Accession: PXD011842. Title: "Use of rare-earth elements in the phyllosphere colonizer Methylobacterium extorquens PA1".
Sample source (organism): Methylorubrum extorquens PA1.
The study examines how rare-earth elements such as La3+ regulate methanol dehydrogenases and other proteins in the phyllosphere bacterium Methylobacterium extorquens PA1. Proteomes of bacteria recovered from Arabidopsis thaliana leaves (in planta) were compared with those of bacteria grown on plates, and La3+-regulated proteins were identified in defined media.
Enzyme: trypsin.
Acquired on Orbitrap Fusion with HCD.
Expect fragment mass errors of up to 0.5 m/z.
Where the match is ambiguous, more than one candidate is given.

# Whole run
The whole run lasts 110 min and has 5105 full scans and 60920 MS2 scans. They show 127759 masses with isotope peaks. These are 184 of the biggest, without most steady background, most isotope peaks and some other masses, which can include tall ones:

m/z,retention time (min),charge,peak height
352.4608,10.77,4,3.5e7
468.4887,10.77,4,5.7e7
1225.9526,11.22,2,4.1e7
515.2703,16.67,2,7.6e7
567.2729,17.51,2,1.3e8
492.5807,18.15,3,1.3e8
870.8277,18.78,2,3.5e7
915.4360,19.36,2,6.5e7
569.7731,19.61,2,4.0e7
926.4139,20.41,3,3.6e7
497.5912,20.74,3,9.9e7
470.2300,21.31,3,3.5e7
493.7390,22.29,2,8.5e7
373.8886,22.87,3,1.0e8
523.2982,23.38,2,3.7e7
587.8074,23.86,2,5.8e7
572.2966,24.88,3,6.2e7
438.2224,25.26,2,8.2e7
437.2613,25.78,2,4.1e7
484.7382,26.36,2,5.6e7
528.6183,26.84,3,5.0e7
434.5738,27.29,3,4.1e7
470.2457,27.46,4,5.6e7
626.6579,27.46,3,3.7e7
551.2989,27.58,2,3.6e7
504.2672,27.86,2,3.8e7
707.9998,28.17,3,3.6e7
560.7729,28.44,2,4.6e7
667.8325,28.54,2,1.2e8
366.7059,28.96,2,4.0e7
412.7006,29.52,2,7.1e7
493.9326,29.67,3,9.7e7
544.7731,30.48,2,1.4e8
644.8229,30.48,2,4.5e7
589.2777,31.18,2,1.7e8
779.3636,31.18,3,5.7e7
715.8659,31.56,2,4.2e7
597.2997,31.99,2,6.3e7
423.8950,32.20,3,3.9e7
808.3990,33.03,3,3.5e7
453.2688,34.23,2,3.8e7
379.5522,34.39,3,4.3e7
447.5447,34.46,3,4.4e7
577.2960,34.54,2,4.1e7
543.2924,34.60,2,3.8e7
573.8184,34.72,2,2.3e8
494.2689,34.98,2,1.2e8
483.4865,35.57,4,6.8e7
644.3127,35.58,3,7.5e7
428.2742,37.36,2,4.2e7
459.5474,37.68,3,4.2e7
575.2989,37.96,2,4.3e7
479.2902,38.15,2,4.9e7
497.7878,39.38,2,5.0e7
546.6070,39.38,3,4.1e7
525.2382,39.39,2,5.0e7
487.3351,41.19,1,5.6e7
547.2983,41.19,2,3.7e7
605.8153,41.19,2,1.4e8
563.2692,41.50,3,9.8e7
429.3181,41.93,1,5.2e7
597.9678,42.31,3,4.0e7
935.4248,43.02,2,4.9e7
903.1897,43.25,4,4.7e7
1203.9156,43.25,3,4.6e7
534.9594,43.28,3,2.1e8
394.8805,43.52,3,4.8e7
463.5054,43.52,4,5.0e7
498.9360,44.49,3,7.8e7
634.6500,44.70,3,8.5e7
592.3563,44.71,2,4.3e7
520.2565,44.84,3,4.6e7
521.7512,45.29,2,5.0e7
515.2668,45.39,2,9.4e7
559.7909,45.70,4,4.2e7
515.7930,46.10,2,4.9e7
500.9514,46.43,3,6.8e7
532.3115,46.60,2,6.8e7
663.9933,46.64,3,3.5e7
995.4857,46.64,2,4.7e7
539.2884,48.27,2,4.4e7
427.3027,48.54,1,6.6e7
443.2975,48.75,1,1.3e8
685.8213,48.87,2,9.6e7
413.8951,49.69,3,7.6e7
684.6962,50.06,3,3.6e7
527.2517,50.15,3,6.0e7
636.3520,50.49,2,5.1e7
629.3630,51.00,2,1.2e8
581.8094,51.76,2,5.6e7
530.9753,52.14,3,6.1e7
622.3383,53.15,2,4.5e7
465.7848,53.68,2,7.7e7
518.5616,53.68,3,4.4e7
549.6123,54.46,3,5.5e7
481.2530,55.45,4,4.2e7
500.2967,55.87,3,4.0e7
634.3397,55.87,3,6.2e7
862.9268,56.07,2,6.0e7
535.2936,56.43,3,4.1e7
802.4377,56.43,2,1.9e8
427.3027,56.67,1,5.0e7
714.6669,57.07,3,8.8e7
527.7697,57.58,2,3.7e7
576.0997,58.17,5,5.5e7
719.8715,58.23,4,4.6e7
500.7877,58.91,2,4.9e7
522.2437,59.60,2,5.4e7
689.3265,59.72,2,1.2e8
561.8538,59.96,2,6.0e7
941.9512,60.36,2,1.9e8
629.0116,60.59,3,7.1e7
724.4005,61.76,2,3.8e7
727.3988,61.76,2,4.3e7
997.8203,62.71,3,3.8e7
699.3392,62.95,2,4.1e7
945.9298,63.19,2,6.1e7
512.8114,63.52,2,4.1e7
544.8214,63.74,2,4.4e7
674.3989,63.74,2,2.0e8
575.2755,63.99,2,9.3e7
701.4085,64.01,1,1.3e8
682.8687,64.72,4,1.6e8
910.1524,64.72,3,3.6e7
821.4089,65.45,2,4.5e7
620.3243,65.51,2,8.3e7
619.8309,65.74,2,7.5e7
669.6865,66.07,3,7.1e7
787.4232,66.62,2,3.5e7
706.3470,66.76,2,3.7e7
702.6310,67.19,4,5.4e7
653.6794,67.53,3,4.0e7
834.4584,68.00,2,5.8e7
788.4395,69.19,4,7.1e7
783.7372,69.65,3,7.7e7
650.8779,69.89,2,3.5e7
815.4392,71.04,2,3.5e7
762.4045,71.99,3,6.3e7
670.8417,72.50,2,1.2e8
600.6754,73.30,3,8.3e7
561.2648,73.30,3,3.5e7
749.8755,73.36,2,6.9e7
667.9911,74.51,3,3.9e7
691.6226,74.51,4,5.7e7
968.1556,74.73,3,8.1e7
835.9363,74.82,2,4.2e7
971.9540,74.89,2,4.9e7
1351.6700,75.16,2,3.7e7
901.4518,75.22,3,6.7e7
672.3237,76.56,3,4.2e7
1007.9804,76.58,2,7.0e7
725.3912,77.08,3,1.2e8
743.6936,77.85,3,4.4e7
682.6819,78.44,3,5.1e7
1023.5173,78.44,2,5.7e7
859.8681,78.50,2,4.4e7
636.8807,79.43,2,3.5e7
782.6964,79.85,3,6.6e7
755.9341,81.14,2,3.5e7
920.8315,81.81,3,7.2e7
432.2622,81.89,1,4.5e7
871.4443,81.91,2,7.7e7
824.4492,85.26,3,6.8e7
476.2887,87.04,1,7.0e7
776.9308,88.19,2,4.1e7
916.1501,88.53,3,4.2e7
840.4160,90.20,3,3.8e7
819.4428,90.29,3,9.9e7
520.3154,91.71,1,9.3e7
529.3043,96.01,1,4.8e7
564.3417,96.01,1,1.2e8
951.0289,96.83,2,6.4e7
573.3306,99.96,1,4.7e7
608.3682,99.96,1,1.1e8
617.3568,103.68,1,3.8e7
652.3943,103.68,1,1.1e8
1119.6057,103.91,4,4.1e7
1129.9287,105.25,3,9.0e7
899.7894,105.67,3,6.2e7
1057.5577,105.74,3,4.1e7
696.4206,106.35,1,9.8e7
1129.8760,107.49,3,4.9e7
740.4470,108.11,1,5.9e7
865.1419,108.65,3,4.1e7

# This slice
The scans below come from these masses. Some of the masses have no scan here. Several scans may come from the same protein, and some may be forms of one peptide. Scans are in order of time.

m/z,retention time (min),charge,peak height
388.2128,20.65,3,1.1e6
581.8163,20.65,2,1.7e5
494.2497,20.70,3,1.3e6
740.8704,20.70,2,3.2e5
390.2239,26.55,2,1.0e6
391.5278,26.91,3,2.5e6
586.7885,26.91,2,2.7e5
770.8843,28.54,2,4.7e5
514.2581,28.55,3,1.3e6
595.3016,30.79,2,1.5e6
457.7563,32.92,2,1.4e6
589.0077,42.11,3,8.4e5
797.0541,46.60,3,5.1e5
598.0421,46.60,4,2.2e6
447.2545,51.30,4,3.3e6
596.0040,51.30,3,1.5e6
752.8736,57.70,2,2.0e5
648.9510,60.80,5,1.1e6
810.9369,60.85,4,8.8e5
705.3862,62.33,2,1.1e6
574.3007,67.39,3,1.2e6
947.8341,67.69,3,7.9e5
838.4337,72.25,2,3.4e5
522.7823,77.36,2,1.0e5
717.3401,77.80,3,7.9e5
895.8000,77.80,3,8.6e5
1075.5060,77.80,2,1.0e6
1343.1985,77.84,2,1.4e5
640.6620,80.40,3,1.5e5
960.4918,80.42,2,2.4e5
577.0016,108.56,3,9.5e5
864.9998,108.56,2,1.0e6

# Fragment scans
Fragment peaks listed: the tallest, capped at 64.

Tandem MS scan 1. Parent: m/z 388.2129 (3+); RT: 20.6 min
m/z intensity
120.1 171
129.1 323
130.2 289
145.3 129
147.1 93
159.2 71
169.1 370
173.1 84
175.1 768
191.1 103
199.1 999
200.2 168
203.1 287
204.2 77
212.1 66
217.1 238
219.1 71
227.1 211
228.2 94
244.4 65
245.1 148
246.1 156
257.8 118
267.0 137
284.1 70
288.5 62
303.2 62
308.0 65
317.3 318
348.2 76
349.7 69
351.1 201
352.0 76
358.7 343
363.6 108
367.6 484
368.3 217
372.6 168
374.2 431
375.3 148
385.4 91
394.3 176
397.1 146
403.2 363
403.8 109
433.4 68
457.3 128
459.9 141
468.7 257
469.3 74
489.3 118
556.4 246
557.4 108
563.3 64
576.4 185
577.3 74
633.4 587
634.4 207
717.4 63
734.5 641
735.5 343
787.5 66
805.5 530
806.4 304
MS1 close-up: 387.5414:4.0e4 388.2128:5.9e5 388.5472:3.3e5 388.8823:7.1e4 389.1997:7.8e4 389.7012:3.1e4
Peptide: LLMATGSDKAR
Posterior probability: 99%
Interpreted peaks:
| m/z | ion |
|---|---|
| 175.1 | y1 |
| 199.1 | a2 |
| 212.1 | y6 3+ |
| 227.1 | b2 |
| 245.1 | y4 2+ |
| 246.1 | y2 |
| 317.3 | y6 2+ |
| 367.6 | y7 2+ |
| 374.2 | y3 |
| 375.3 | y3 13C |
| 403.2 | y8 2+ |
| 468.7 | y9 2+ |
| 489.3 | y4 |
| 576.4 | y5 |
| 577.3 | y5 13C |
| 633.4 | y6 |
| 634.4 | y6 13C |
| 717.4 | y7-NH3 |
| 734.5 | y7 |
| 735.5 | y7 13C |
| 787.5 | y8-H2O |
| 805.5 | y8 |
| 806.4 | y8 13C |

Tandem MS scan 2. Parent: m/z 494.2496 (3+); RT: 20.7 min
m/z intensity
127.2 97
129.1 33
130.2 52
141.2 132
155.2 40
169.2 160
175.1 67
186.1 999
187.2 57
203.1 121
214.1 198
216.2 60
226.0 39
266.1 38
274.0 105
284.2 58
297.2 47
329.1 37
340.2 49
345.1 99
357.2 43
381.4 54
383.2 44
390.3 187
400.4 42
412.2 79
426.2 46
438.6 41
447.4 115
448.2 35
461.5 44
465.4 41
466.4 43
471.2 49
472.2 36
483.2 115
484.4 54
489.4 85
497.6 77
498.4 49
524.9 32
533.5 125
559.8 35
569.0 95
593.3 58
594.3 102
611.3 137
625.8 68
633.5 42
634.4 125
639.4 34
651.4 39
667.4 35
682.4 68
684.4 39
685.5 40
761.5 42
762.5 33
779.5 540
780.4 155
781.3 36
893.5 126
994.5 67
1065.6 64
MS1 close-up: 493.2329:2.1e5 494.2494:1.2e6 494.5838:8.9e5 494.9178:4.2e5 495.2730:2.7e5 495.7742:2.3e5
Peptide: NVMAATNPAQAGAHK
Posterior probability: 99%
Interpreted peaks:
| m/z | ion |
|---|---|
| 129.1 | y1-H2O |
| 186.1 | a2 |
| 214.1 | b2 |
| 284.2 | y2 |
| 345.1 | b3 |
| 390.3 | y8 2+ |
| 400.4 | b8 2+ |
| 412.2 | y4 |
| 447.4 | y9 2+ |
| 483.2 | y5 |
| 533.5 | y11 2+ |
| 569.0 | y12 2+ |
| 593.3 | y6-H2O |
| 594.3 | y6-NH3 |
| 611.3 | y6 |
| 634.4 | y13 2+ |
| 682.4 | y7 |
| 779.5 | y8 |
| 780.4 | y8 13C |
| 893.5 | y9 |
| 994.5 | y10 |
| 1065.6 | y11 |

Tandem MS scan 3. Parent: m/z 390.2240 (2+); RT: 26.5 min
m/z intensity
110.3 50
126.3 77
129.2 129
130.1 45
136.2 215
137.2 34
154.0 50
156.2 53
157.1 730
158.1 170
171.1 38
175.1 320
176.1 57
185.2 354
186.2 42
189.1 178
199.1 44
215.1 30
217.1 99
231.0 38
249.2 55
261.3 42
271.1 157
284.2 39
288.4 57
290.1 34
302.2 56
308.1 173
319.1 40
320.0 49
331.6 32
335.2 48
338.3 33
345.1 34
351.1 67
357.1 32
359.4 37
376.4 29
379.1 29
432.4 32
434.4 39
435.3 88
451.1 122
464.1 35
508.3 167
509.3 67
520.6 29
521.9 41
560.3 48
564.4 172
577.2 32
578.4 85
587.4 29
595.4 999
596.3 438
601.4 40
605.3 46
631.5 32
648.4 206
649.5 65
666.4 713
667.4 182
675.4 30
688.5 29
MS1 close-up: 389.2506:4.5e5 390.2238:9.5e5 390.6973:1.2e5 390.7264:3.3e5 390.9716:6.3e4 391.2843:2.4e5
Peptide: IASGYLR
Posterior probability: 98%
Interpreted peaks:
| m/z | ion |
|---|---|
| 136.2 | imm Y |
| 157.1 | a2 |
| 175.1 | y1 |
| 185.2 | b2 |
| 271.1 | y2-NH3 |
| 288.4 | y2 |
| 451.1 | y3 |
| 508.3 | y4 |
| 509.3 | y4 13C |
| 578.4 | y5-NH3 |
| 587.4 | b6-H2O |
| 595.4 | y5 |
| 596.3 | y5 13C |
| 605.3 | b6 |
| 648.4 | y6-H2O |
| 666.4 | y6 |
| 667.4 | y6 13C |

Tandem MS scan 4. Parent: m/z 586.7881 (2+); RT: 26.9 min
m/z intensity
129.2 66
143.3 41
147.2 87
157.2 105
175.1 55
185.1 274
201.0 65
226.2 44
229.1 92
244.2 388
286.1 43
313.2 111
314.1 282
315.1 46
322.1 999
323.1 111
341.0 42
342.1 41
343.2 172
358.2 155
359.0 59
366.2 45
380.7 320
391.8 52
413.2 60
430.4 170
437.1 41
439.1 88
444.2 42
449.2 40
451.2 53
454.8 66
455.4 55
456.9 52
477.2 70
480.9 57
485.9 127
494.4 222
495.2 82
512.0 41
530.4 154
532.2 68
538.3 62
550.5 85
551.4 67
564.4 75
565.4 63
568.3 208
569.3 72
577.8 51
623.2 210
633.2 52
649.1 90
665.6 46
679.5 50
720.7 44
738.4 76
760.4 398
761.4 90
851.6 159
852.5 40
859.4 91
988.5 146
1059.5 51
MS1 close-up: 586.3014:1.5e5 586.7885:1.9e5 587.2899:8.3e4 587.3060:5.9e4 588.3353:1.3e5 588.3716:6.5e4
Peptide: IAEVHEGDFR
Posterior probability: 99%
Interpreted peaks:
| m/z | ion |
|---|---|
| 157.2 | a2 or y1-H2O |
| 175.1 | y1 |
| 185.1 | b2 |
| 286.1 | a3 |
| 314.1 | b3 |
| 322.1 | y2 |
| 380.7 | y6 2+ |
| 413.2 | b4 |
| 430.4 | y7 2+ |
| 437.1 | y3 |
| 477.2 | y4-NH3 |
| 485.9 | y8-H2O 2+ |
| 494.4 | y4 |
| 530.4 | y9 2+ |
| 532.2 | b5-H2O |
| 550.5 | b5 |
| 577.8 | precursor-H2O 2+ |
| 623.2 | y5 |
| 679.5 | b6 |
| 760.4 | y6 |
| 761.4 | y6 13C |
| 851.6 | b8 |
| 852.5 | b8 13C |
| 859.4 | y7 |
| 988.5 | y8 |
| 1059.5 | y9 |

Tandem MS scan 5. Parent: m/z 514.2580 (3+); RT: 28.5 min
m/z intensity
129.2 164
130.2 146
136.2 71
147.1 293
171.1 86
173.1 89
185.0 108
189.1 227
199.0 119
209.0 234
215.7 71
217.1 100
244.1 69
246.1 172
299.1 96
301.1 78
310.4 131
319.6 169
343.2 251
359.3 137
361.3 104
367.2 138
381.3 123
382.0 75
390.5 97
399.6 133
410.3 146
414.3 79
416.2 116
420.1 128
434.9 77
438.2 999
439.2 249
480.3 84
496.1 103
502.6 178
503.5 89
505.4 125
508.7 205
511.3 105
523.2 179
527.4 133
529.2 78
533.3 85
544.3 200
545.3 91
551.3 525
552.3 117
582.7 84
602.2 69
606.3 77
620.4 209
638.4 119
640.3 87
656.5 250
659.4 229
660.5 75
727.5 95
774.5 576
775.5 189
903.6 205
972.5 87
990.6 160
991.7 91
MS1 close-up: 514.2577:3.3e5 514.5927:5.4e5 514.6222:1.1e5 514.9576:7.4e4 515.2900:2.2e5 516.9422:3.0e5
Peptide: HATGAISEDDGQLVK
Posterior probability: 99%
Interpreted peaks:
| m/z | ion |
|---|---|
| 147.1 | y1 |
| 209.0 | b2 |
| 244.1 | y4 2+ |
| 246.1 | y2 |
| 319.6 | b7 2+ |
| 359.3 | y3 |
| 367.2 | b4 |
| 438.2 | b5 |
| 439.2 | b5 13C |
| 533.3 | b6-H2O |
| 544.3 | y5 |
| 545.3 | y5 13C |
| 551.3 | b6 |
| 638.4 | b7 |
| 659.4 | y6 |
| 660.5 | y6 13C |
| 774.5 | y7 |
| 775.5 | y7 13C |
| 972.5 | y9-H2O |
| 990.6 | y9 |
| 991.7 | y9 13C |

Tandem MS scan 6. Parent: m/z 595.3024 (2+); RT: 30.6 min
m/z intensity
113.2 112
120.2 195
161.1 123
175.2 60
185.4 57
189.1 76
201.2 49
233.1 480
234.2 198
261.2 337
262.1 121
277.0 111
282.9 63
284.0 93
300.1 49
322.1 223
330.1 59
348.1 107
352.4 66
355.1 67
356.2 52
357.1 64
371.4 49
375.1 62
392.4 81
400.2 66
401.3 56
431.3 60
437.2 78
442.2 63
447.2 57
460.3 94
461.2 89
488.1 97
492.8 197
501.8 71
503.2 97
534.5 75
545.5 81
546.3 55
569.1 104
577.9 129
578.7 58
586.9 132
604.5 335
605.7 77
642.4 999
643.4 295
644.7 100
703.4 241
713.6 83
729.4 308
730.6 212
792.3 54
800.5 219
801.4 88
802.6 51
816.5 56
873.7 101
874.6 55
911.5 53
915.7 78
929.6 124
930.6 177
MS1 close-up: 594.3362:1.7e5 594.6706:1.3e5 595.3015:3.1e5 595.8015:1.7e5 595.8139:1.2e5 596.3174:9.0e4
Peptide: LFEASPGGGQAR
Posterior probability: 99%
Interpreted peaks:
| m/z | ion |
|---|---|
| 120.2 | imm F |
| 175.2 | y1 |
| 233.1 | a2 |
| 261.2 | b2 |
| 431.3 | y4 |
| 642.4 | y7 |
| 643.4 | y7 13C |
| 729.4 | y8 |
| 800.5 | y9 |
| 801.4 | y9 13C |
| 816.5 | b9 |
| 911.5 | y10-H2O |
| 929.6 | y10 |

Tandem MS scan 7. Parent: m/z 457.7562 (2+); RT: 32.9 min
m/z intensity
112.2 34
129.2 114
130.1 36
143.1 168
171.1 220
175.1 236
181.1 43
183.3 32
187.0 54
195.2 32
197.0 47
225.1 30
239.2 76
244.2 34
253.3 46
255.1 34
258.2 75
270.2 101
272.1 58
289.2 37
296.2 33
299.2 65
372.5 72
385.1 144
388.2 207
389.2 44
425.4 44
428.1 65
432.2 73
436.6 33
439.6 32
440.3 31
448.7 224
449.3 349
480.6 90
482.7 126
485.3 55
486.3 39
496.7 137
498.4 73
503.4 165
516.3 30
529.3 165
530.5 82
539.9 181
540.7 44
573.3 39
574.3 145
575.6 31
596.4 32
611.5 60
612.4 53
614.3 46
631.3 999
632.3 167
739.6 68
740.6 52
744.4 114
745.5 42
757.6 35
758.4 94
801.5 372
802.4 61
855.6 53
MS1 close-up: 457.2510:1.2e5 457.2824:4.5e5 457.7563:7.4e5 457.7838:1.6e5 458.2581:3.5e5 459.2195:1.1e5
Peptide: IGIGADVNR
Posterior probability: 99%
Interpreted peaks:
| m/z | ion |
|---|---|
| 143.1 | a2 |
| 171.1 | b2 |
| 175.1 | y1 |
| 272.1 | y2-NH3 |
| 289.2 | y2 |
| 388.2 | y3 |
| 389.2 | y3 13C |
| 448.7 | precursor-H2O 2+ |
| 485.3 | y4-H2O |
| 503.4 | y4 |
| 574.3 | y5 |
| 614.3 | y6-NH3 |
| 631.3 | y6 |
| 632.3 | y6 13C |
| 744.4 | y7 |
| 745.5 | y7 13C |
| 801.5 | y8 |
| 802.4 | y8 13C |

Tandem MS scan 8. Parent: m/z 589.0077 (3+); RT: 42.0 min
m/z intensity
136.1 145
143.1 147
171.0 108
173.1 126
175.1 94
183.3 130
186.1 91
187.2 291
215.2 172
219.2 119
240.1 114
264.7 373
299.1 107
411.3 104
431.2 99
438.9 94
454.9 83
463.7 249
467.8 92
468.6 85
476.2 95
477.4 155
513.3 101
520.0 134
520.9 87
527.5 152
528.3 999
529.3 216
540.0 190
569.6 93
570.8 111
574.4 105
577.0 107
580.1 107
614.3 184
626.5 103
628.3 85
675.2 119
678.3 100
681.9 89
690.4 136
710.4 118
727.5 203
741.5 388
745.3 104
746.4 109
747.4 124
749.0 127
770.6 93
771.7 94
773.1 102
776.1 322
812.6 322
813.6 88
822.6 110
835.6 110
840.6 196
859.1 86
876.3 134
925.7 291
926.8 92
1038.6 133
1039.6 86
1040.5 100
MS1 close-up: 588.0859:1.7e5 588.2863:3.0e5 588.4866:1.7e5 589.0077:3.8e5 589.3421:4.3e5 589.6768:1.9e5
Peptide: LTGNQNVIIANVPAGKR
Posterior probability: 99%
Interpreted peaks:
| m/z | ion |
|---|---|
| 175.1 | y1 |
| 187.2 | a2 |
| 215.2 | b2 |
| 264.7 | y5 2+ |
| 431.2 | y4 |
| 477.4 | b9 2+ |
| 520.0 | y10 2+ |
| 528.3 | y5 |
| 529.3 | y5 13C |
| 569.6 | y11 2+ |
| 626.5 | y12 2+ |
| 628.3 | b6 |
| 690.4 | y13 2+ |
| 710.4 | b7-NH3 |
| 727.5 | b7 |
| 741.5 | y7 |
| 747.4 | y14 2+ |
| 776.1 | y15 2+ |
| 812.6 | y8 |
| 813.6 | y8 13C |
| 822.6 | b8-H2O |
| 840.6 | b8 |
| 925.7 | y9 |
| 926.8 | y9 13C |
| 1038.6 | y10 |
| 1039.6 | y10 13C |

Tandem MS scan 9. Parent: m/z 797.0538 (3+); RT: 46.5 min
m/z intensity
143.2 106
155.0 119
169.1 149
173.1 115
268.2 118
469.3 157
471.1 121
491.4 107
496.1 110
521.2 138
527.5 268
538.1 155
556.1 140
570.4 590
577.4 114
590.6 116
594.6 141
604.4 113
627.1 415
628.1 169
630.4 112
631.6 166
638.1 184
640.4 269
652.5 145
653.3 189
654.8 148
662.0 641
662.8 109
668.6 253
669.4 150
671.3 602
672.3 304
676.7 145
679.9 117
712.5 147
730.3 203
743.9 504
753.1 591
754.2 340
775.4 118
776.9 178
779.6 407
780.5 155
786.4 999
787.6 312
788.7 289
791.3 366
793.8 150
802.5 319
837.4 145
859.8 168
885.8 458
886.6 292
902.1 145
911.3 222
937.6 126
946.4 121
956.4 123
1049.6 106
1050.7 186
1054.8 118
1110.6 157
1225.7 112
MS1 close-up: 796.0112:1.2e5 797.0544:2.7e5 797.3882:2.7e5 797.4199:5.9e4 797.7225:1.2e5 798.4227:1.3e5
Peptide: MDDHKPIETPDGPAVDTPGIGAR
Posterior probability: 99%
Interpreted peaks:
| m/z | ion |
|---|---|
| 527.5 | y11 2+ |
| 556.1 | y12 2+ |
| 570.4 | y6 |
| 627.1 | b5 |
| 628.1 | b5 13C |
| 640.4 | b11 2+ |
| 662.0 | y14 2+ |
| 671.3 | y7 |
| 672.3 | y7 13C |
| 712.5 | y15 2+ |
| 743.9 | b14-H2O 2+ |
| 753.1 | b14 2+ |
| 776.9 | y16 2+ |
| 786.4 | y8 |
| 787.6 | y8 13C |
| 791.3 | precursor-H2O 3+ |
| 802.5 | b15 2+ |
| 837.4 | b7 |
| 859.8 | b16 2+ |
| 885.8 | y9 |
| 886.6 | y9 13C |
| 946.4 | y19 2+ |
| 956.4 | y10 |
| 1110.6 | y12 |
| 1225.7 | y13 |

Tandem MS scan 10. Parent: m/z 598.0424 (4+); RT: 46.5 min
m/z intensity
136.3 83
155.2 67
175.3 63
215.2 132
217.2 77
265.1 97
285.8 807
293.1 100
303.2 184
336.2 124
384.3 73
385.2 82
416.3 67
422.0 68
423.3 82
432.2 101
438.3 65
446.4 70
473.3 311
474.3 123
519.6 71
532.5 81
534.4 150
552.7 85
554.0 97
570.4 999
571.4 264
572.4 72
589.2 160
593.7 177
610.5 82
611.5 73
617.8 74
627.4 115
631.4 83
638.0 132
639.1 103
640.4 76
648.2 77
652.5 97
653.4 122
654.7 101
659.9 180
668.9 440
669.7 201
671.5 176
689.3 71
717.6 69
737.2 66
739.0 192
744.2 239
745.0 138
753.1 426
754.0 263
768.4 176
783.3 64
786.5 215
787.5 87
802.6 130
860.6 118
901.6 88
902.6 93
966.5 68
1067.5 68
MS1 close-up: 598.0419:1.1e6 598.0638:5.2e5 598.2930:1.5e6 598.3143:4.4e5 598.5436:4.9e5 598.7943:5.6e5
The same neutral mass as scan 9, at another charge and at about the same time. Recurring here: scan 9's b5, b14 2+, b15 2+, y6, y7 and y8.
Peptide: MDDHKPIETPDGPAVDTPGIGAR
Posterior probability: 99%
Interpreted peaks:
| m/z | ion |
|---|---|
| 175.3 | y1 |
| 285.8 | y6 2+ |
| 303.2 | y3 |
| 336.2 | y7 2+ |
| 416.3 | y4 |
| 473.3 | y5 |
| 474.3 | y5 13C |
| 534.4 | b9 2+ |
| 570.4 | y6 |
| 571.4 | y6 13C |
| 593.7 | precursor-H2O 4+ |
| 627.4 | b5 |
| 631.4 | b11-H2O 2+ or y19 3+ |
| 659.9 | b12-H2O 2+ |
| 668.9 | b12 2+ |
| 671.5 | y7 |
| 717.6 | b13 2+ |
| 753.1 | b14 2+ |
| 786.5 | y8 |
| 787.5 | y8 13C |
| 802.6 | b15 2+ |
| 901.6 | b17-H2O 2+ |
| 966.5 | b8 |
| 1067.5 | b9 |

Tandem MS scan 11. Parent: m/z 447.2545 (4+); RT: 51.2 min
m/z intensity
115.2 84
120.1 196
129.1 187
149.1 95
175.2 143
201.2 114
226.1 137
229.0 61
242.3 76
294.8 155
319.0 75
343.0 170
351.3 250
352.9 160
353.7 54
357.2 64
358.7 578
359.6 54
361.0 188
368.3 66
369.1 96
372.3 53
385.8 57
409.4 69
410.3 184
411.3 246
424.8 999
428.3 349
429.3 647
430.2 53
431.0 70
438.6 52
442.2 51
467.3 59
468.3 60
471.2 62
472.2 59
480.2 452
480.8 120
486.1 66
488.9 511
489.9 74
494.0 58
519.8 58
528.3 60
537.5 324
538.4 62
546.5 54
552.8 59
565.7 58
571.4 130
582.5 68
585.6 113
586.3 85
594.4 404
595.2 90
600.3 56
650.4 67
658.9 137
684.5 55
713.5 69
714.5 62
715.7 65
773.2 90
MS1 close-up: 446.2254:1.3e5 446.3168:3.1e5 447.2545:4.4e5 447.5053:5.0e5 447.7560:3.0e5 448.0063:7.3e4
Peptide: IKDIEGGPQFLSGLRR
Posterior probability: 99%
Interpreted peaks:
| m/z | ion |
|---|---|
| 120.1 | imm F |
| 175.2 | y1 |
| 242.3 | b2 |
| 294.8 | y5 2+ |
| 351.3 | y6 2+ |
| 358.7 | y9 3+ |
| 424.8 | y7 2+ |
| 488.9 | y8 2+ |
| 537.5 | y9 2+ |
| 571.4 | y5-NH3 or a5 |
| 594.4 | y11 2+ |
| 658.9 | y12 2+ |
| 713.5 | b7 |
| 773.2 | y14 2+ |

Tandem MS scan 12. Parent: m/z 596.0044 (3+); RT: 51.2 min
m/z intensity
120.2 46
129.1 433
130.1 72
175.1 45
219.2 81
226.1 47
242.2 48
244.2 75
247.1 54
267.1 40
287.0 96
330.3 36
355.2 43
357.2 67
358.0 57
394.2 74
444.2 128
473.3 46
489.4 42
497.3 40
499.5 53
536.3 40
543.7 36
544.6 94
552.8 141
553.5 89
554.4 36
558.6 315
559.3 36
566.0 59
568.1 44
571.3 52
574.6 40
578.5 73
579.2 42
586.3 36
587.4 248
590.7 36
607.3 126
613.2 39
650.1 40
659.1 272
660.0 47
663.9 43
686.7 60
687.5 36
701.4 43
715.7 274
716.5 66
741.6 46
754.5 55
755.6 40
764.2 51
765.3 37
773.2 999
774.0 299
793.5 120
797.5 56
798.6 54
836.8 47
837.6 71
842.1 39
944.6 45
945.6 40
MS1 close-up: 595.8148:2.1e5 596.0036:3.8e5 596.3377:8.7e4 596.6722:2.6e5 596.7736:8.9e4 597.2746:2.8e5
Same neutral mass as scan 11, in a different charge state and at about the same time. Shared peaks include that scan's b2, y1, y12 2+ and y14 2+.
Peptide: IKDIEGGPQFLSGLRR
Posterior probability: 98%
Interpreted peaks:
| m/z | ion |
|---|---|
| 120.2 | imm F |
| 175.1 | y1 |
| 242.2 | b2 |
| 444.2 | y3 |
| 558.6 | y15 3+ |
| 566.0 | y10 2+ |
| 659.1 | y12 2+ |
| 701.4 | y6 |
| 715.7 | y13 2+ |
| 773.2 | y14 2+ |
| 793.5 | b8-NH3 |

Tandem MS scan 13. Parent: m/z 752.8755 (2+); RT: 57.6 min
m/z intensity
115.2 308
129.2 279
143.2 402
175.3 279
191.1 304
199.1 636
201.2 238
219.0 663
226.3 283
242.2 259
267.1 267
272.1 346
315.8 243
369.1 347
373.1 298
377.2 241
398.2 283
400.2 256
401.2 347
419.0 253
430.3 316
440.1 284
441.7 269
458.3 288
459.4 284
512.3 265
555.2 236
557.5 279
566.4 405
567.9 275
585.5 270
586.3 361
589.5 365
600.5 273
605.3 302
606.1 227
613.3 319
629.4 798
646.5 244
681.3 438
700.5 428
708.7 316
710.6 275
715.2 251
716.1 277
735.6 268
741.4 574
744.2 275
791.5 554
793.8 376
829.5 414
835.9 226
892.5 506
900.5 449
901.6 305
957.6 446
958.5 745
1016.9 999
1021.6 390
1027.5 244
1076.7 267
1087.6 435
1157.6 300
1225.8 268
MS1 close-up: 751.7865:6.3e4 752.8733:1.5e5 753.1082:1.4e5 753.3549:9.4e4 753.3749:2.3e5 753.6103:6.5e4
Peptide: AFEAEGAEAVANAVR
Posterior probability: 99%
Interpreted peaks:
| m/z | ion |
|---|---|
| 175.3 | y1 |
| 191.1 | a2 |
| 201.2 | b2-H2O |
| 219.0 | b2 |
| 401.2 | b4-H2O |
| 459.4 | y4 |
| 512.3 | y5-H2O |
| 605.3 | b6 |
| 629.4 | y6 |
| 700.5 | y7 |
| 744.2 | precursor-H2O 2+ |
| 829.5 | y8 |
| 900.5 | y9 |
| 901.6 | y9 13C |
| 957.6 | y10 |
| 1157.6 | y12 |

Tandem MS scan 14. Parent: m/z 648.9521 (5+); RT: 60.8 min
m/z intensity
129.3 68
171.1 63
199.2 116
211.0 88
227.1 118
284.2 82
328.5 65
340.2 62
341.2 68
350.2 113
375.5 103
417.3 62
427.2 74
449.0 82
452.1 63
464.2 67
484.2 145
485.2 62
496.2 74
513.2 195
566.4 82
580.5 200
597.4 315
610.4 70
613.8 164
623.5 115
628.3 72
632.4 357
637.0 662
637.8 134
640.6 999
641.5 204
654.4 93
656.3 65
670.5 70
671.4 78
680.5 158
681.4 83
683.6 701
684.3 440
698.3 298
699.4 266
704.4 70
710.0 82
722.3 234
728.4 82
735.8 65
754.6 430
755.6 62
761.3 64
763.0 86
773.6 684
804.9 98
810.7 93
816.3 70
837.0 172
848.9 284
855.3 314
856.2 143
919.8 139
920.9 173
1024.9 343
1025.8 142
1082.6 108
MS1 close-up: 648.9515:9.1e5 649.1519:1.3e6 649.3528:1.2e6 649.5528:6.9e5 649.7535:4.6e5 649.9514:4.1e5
Peptide: DRPDLTPEGPDPLESTIKPTAAPVRPITTR
Posterior probability: 90%
Interpreted peaks:
| m/z | ion |
|---|---|
| 341.2 | a3 |
| 484.2 | b4 |
| 485.2 | b4 13C |
| 597.4 | b5 or b11 2+ |
| 640.6 | y12 2+ |
| 670.5 | a6 |
| 680.5 | b6-H2O |
| 681.4 | b6-H2O 13C |
| 683.6 | y19 3+ |
| 698.3 | b6 |
| 704.4 | y13 2+ |
| 754.6 | y21 3+ |
| 773.6 | y22 3+ |
| 810.7 | b15 2+ |
| 816.3 | y23 3+ |
| 848.9 | y24 3+ |
| 855.3 | y16 2+ |
| 919.8 | y17 2+ |
| 1024.9 | y19 2+ |

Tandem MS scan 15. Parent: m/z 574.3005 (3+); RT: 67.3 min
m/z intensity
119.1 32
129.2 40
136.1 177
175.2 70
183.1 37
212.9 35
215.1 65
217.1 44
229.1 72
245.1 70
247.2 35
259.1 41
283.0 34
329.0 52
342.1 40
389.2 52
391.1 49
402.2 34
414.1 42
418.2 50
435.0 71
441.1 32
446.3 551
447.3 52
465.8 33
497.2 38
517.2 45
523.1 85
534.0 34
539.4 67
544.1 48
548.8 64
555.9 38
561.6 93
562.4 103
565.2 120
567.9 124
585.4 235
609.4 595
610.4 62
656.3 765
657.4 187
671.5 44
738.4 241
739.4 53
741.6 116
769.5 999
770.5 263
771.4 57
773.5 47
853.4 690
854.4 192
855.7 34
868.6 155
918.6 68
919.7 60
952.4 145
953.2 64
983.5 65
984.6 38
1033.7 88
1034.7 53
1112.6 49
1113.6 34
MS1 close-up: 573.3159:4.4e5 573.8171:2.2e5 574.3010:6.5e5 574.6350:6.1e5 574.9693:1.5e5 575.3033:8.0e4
Peptide: RAEIDALVDEYGLTR
Posterior probability: 99%
Interpreted peaks:
| m/z | ion |
|---|---|
| 129.2 | a1 |
| 136.1 | imm Y |
| 175.2 | y1 |
| 389.2 | y3 |
| 435.0 | b8 2+ |
| 446.3 | y4 |
| 447.3 | y4 13C |
| 585.4 | b5 |
| 609.4 | y5 |
| 610.4 | y5 13C |
| 656.3 | b6 |
| 657.4 | b6 13C |
| 738.4 | y6 |
| 739.4 | y6 13C |
| 769.5 | b7 |
| 770.5 | b7 13C |
| 853.4 | y7 |
| 854.4 | y7 13C |
| 868.6 | b8 |
| 952.4 | y8 |
| 983.5 | b9 |
| 984.6 | b9 13C |
| 1112.6 | b10 |
| 1113.6 | b10 13C |

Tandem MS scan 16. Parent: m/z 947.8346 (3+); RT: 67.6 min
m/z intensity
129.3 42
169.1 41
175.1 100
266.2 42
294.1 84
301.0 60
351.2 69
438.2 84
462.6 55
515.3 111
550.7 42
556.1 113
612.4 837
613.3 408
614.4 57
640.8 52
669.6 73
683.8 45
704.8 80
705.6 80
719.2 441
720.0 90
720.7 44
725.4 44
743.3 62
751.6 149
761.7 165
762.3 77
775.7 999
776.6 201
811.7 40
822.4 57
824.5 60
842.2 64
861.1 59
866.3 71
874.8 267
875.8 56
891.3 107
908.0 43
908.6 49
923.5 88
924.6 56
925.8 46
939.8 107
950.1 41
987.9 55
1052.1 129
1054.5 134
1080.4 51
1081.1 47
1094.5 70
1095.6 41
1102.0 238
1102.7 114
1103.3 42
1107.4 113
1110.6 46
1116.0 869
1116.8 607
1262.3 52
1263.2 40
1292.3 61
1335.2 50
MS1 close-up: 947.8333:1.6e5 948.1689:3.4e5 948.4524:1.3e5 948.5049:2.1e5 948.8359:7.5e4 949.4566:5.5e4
Peptide: RLGATRPGDADGLGVIPTPEQGVPPAGSGV
Posterior probability: 90%
Interpreted peaks:
| m/z | ion |
|---|---|
| 175.1 | y2 |
| 556.1 | b11 2+ |
| 640.8 | b13 2+ |
| 719.2 | b15 2+ |
| 775.7 | b16 2+ |
| 874.8 | b18 2+ |
| 1080.4 | b22 2+ |
| 1094.5 | y12 |
| 1095.6 | y12 13C |
| 1110.6 | b11 |
| 1262.3 | b26 2+ |

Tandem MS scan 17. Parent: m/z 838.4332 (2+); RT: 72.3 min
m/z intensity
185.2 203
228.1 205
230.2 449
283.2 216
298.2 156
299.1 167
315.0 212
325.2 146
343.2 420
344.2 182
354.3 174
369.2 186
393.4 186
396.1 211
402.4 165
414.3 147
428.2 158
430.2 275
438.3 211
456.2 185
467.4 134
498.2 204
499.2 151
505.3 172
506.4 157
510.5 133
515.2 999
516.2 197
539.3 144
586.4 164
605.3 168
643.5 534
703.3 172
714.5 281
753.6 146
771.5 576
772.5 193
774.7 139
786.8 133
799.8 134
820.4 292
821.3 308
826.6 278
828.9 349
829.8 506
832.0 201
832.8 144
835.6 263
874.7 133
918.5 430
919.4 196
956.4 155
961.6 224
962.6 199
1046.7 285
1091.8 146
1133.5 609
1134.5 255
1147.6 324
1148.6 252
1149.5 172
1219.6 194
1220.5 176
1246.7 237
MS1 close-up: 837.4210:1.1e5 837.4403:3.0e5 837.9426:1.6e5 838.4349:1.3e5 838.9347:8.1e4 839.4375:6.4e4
Peptide: GLGMALSQFGAGAPGVSR
Posterior probability: 98%
Interpreted peaks:
| m/z | ion |
|---|---|
| 228.1 | b3 |
| 402.4 | a5 |
| 430.2 | b5 |
| 515.2 | y5 |
| 516.2 | y5 13C |
| 586.4 | y6 |
| 643.5 | y7 |
| 714.5 | y8 |
| 753.6 | y16 2+ or y9-H2O |
| 771.5 | y9 |
| 772.5 | y9 13C |
| 829.8 | precursor-H2O 2+ |
| 918.5 | y10 |
| 919.4 | y10 13C |
| 1046.7 | y11 |
| 1133.5 | y12 |
| 1134.5 | y12 13C |
| 1246.7 | y13 |

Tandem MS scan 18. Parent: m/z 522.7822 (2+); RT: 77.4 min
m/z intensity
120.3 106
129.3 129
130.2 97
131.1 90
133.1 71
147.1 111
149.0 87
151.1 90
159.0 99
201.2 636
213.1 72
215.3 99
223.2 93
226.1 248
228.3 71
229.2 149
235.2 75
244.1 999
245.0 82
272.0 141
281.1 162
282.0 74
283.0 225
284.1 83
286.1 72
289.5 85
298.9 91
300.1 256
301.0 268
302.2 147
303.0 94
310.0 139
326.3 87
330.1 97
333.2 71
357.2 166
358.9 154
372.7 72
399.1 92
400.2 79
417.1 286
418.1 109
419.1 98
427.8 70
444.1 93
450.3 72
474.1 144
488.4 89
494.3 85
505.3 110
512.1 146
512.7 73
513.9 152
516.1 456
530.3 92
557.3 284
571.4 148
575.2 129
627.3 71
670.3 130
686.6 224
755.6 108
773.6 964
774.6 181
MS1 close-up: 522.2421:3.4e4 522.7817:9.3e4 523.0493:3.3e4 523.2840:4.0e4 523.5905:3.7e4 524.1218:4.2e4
Peptide: [+43.0058]-DISDTLLPK
Posterior probability: 90%
Interpreted peaks:
| m/z | ion |
|---|---|
| 147.1 | y1 |
| 159.0 | b1 |
| 226.1 | y2-H2O |
| 244.1 | y2 or a2 |
| 272.0 | b2 |
| 286.1 | y5 2+ |
| 357.2 | y3 |
| 474.1 | b4 |
| 513.9 | precursor-H2O 2+ |
| 557.3 | b5-H2O |
| 571.4 | y5 |
| 575.2 | b5 |
| 670.3 | b6-H2O |
| 773.6 | y7 |
| 774.6 | y7 13C |

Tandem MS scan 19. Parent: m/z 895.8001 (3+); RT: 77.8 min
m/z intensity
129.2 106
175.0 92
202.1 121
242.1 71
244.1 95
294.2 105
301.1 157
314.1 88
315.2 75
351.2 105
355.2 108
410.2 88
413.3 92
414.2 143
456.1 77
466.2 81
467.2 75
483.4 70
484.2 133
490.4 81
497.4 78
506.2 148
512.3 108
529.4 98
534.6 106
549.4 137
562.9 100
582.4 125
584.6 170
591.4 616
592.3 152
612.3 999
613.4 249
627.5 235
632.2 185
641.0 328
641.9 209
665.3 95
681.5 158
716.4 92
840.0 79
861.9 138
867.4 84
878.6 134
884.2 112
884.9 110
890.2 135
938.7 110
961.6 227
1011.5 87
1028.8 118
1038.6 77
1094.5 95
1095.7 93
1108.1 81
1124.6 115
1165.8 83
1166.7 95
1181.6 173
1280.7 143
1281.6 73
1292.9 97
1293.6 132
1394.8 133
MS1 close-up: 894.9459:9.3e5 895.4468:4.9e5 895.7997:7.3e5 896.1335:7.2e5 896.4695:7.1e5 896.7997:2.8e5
Relative to scan 16, this peptide measures about 156.10 Da lighter. The peaks in common include that scan's y2 and y12. Moved by the same mass, divided by the ion's charge: scan 16's b13 2+ to 562.9 (b12 2+ here), b15 2+ to 641.0 (b14 2+ here).
Peptide: LGATRPGDADGLGVIPTPEQGVPPAGSGV
Posterior probability: 90%
Interpreted peaks:
| m/z | ion |
|---|---|
| 175.0 | y2 |
| 242.1 | b3 |
| 301.1 | y4-H2O |
| 497.4 | b11-H2O 2+ |
| 506.2 | b11 2+ |
| 562.9 | b12 2+ |
| 591.4 | b13 2+ |
| 641.0 | b14 2+ |
| 665.3 | y8-H2O |
| 890.2 | precursor-H2O 3+ |
| 1011.5 | b11 |
| 1094.5 | y12 |
| 1124.6 | b12 |
| 1181.6 | b13 |
| 1280.7 | b14 |
| 1281.6 | b14 13C |
| 1292.9 | y14 |

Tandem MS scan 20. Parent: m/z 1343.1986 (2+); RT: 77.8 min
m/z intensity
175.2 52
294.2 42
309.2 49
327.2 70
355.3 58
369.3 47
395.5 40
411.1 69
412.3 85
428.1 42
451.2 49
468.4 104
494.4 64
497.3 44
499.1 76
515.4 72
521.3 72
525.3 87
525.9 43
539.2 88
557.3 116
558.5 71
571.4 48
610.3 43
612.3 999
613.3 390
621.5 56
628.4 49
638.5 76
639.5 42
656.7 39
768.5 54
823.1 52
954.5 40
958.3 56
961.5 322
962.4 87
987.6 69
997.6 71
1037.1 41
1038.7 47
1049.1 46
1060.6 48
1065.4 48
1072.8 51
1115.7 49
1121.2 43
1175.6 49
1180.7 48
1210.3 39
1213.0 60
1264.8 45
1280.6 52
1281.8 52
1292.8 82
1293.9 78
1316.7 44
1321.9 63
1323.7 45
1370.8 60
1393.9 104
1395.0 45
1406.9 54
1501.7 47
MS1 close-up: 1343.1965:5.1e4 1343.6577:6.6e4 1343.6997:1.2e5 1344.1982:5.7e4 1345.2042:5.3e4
Same neutral mass as scan 19, at another charge and at about the same time. The peaks in common include that scan's b14, y2 and y14.
Peptide: LGATRPGDADGLGVIPTPEQGVPPAGSGV
Posterior probability: 90%
Interpreted peaks:
| m/z | ion |
|---|---|
| 175.2 | y2 |
| 768.5 | b8 |
| 954.5 | b10 |
| 997.6 | y11 |
| 1280.6 | b14 |
| 1281.8 | b14 13C |
| 1292.8 | y14 |
| 1293.9 | y14 13C |
| 1393.9 | b15 |
| 1395.0 | b15 13C |

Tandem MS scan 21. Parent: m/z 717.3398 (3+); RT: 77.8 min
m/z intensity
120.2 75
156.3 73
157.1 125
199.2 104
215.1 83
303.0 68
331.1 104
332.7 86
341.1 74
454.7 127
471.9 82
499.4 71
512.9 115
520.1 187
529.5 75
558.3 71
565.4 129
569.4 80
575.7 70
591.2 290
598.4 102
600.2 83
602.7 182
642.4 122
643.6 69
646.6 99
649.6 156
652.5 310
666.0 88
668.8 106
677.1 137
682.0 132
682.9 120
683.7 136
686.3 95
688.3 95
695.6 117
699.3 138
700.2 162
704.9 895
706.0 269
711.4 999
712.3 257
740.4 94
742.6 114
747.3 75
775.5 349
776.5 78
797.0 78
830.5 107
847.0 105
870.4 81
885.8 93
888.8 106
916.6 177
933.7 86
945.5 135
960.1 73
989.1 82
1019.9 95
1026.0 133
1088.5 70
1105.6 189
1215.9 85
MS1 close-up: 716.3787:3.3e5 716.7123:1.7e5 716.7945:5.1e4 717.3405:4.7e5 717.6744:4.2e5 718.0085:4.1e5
Peptide: NSMAC[+57.0215]VALPTC[+57.0215]GLALAESER
Posterior probability: 90%
Interpreted peaks:
| m/z | ion |
|---|---|
| 157.1 | y1-H2O |
| 520.1 | y4 |
| 591.2 | y5 |
| 652.5 | y12 2+ |
| 688.3 | b13 2+ |
| 711.4 | precursor-H2O 3+ |
| 775.5 | y7 |
| 776.5 | y7 13C |
| 945.5 | y9 |
| 1088.5 | y10-NH3 |
| 1105.6 | y10 |

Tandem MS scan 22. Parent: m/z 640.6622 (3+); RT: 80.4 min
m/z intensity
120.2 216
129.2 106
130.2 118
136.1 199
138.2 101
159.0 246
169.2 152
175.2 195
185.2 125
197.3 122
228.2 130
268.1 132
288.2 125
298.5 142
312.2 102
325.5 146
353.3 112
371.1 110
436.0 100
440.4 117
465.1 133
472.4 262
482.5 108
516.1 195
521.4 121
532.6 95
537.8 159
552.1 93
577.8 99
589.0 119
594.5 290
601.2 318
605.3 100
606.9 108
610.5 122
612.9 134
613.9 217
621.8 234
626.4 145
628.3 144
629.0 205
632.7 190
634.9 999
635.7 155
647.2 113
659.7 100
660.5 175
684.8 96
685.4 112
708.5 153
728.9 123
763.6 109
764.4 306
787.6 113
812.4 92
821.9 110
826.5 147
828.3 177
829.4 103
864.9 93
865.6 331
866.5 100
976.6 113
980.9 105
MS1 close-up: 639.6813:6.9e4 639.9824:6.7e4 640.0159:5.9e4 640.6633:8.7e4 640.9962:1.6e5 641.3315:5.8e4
Peptide: ELQSDSPAVQTYEALLR
Posterior probability: 99%
Interpreted peaks:
| m/z | ion |
|---|---|
| 136.1 | imm Y |
| 175.2 | y1 |
| 288.2 | y2 |
| 353.3 | b3-H2O |
| 371.1 | b3 |
| 472.4 | y4 |
| 601.2 | y5 |
| 634.9 | precursor-H2O 3+ |
| 764.4 | y6 |
| 828.3 | b8 |
| 829.4 | b8 13C |
| 865.6 | y7 |
| 866.5 | y7 13C |

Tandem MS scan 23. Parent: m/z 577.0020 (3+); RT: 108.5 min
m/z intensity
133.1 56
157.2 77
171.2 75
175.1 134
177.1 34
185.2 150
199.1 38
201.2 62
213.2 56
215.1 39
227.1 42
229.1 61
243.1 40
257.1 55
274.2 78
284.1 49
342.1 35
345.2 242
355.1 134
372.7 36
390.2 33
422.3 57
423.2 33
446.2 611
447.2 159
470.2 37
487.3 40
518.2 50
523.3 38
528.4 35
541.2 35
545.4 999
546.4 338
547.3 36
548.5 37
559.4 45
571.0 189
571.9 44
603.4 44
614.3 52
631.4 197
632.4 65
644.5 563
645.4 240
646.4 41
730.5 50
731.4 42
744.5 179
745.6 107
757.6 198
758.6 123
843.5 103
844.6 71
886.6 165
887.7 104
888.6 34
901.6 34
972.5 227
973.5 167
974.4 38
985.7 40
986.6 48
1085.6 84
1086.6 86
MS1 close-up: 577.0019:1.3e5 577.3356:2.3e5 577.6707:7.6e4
Peptide: LAGPEYLVEIVVTAVR
Posterior probability: 99%
Interpreted peaks:
| m/z | ion |
|---|---|
| 175.1 | y1 |
| 185.2 | b2 |
| 274.2 | y2 |
| 345.2 | y3 |
| 422.3 | b8 2+ |
| 446.2 | y4 |
| 447.2 | y4 13C |
| 528.4 | y5-NH3 |
| 545.4 | y5 |
| 546.4 | y5 13C |
| 571.0 | precursor-H2O 3+ |
| 603.4 | a6 |
| 631.4 | b6 |
| 632.4 | b6 13C |
| 644.5 | y6 |
| 645.4 | y6 13C |
| 744.5 | y13 2+ or b7 |
| 757.6 | y7 |
| 758.6 | y7 13C |
| 843.5 | b8 |
| 844.6 | b8 13C |
| 886.6 | y8 |
| 887.7 | y8 13C |
| 972.5 | b9 |
| 973.5 | b9 13C |
| 985.7 | y9 |
| 1085.6 | b10 |

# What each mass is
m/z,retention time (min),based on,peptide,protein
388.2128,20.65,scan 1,LLMATGSDKAR,RidA family protein (A0A2N9AL20)
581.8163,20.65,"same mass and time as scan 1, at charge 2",LLMATGSDKAR,RidA family protein (A0A2N9AL20)
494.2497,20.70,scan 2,NVMAATNPAQAGAHK,cysI
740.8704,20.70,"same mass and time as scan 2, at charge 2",NVMAATNPAQAGAHK,cysI
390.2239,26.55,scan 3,IASGYLR,cysI
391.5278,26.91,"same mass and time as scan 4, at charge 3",IAEVHEGDFR,cysI
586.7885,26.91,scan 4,IAEVHEGDFR,cysI
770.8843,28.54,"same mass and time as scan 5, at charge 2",HATGAISEDDGQLVK,cysI
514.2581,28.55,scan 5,HATGAISEDDGQLVK,cysI
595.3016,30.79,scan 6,LFEASPGGGQAR,Uncharacterized protein (A0A1S1P6H4)
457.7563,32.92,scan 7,IGIGADVNR,TRAP transporter small permease protein (A0A2N9AV79)
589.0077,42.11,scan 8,LTGNQNVIIANVPAGKR,cysI
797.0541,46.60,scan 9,MDDHKPIETPDGPAVDTPGIGAR,cysI
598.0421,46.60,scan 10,MDDHKPIETPDGPAVDTPGIGAR,cysI
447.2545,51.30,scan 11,IKDIEGGPQFLSGLRR,cysI
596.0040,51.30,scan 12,IKDIEGGPQFLSGLRR,cysI
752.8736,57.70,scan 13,AFEAEGAEAVANAVR,mxaC
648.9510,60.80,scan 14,DRPDLTPEGPDPLESTIKPTAAPVRPITTR,TRAP transporter small permease protein (A0A2N9AV79)
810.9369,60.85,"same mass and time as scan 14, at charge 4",DRPDLTPEGPDPLESTIKPTAAPVRPITTR,TRAP transporter small permease protein (A0A2N9AV79)
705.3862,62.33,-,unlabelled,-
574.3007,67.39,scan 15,RAEIDALVDEYGLTR,cysI
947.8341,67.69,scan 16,RLGATRPGDADGLGVIPTPEQGVPPAGSGV,Uncharacterized protein (A0A1S1P6H4)
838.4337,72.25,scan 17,GLGMALSQFGAGAPGVSR,mxaC
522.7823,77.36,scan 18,[+43.0058]-DISDTLLPK,cysI
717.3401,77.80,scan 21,NSMAC[+57.0215]VALPTC[+57.0215]GLALAESER,cysI
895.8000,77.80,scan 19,LGATRPGDADGLGVIPTPEQGVPPAGSGV,Uncharacterized protein (A0A1S1P6H4)
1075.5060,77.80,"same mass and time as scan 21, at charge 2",NSMAC[+57.0215]VALPTC[+57.0215]GLALAESER,cysI
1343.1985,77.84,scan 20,LGATRPGDADGLGVIPTPEQGVPPAGSGV,Uncharacterized protein (A0A1S1P6H4)
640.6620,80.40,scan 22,ELQSDSPAVQTYEALLR,Uncharacterized protein (A0A1S1P6H4)
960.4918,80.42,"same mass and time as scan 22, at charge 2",ELQSDSPAVQTYEALLR,Uncharacterized protein (A0A1S1P6H4)
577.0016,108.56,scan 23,LAGPEYLVEIVVTAVR,RidA family protein (A0A2N9AL20)
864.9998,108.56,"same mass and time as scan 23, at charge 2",LAGPEYLVEIVVTAVR,RidA family protein (A0A2N9AL20)

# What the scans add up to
- Scans 1 and 23: 2 peptides of RidA family protein (KEC54_22610, A0A2N9AL20, Methylorubrum extorquens). These scans cover residues 51-61 and 101-116 of its 119 residues.
- Scans 2, 3, 4, 5, 8, 9, 10, 11, 12, 15, 18 and 21: 10 peptides of Sulfite reductase [NADPH] hemoprotein beta-component (cysI, A9W4X6, Methylorubrum extorquens). These scans cover residues 1-23, 53-59, 69-83, 183-197, 205-213, 401-457 and 465-484 of its 612 residues.
- Scans 6, 16, 19, 20 and 22: 4 peptides of Uncharacterized protein (BK022_13715, A0A1S1P6H4, Methylorubrum extorquens). These scans cover residues 22-33 and 49-95 of its 95 residues.
- Scans 7 and 14: 2 peptides of TRAP transporter small permease protein (TK0001_4634, A0A2N9AV79, Methylorubrum extorquens). These scans cover residues 196-204 and 208-237 of its 241 residues.
- Scans 13 and 17: 2 peptides of MxaC protein (mxaC, A0A2N9AKN3, Methylorubrum extorquens). These scans cover residues 177-194 and 269-283 of its 355 residues.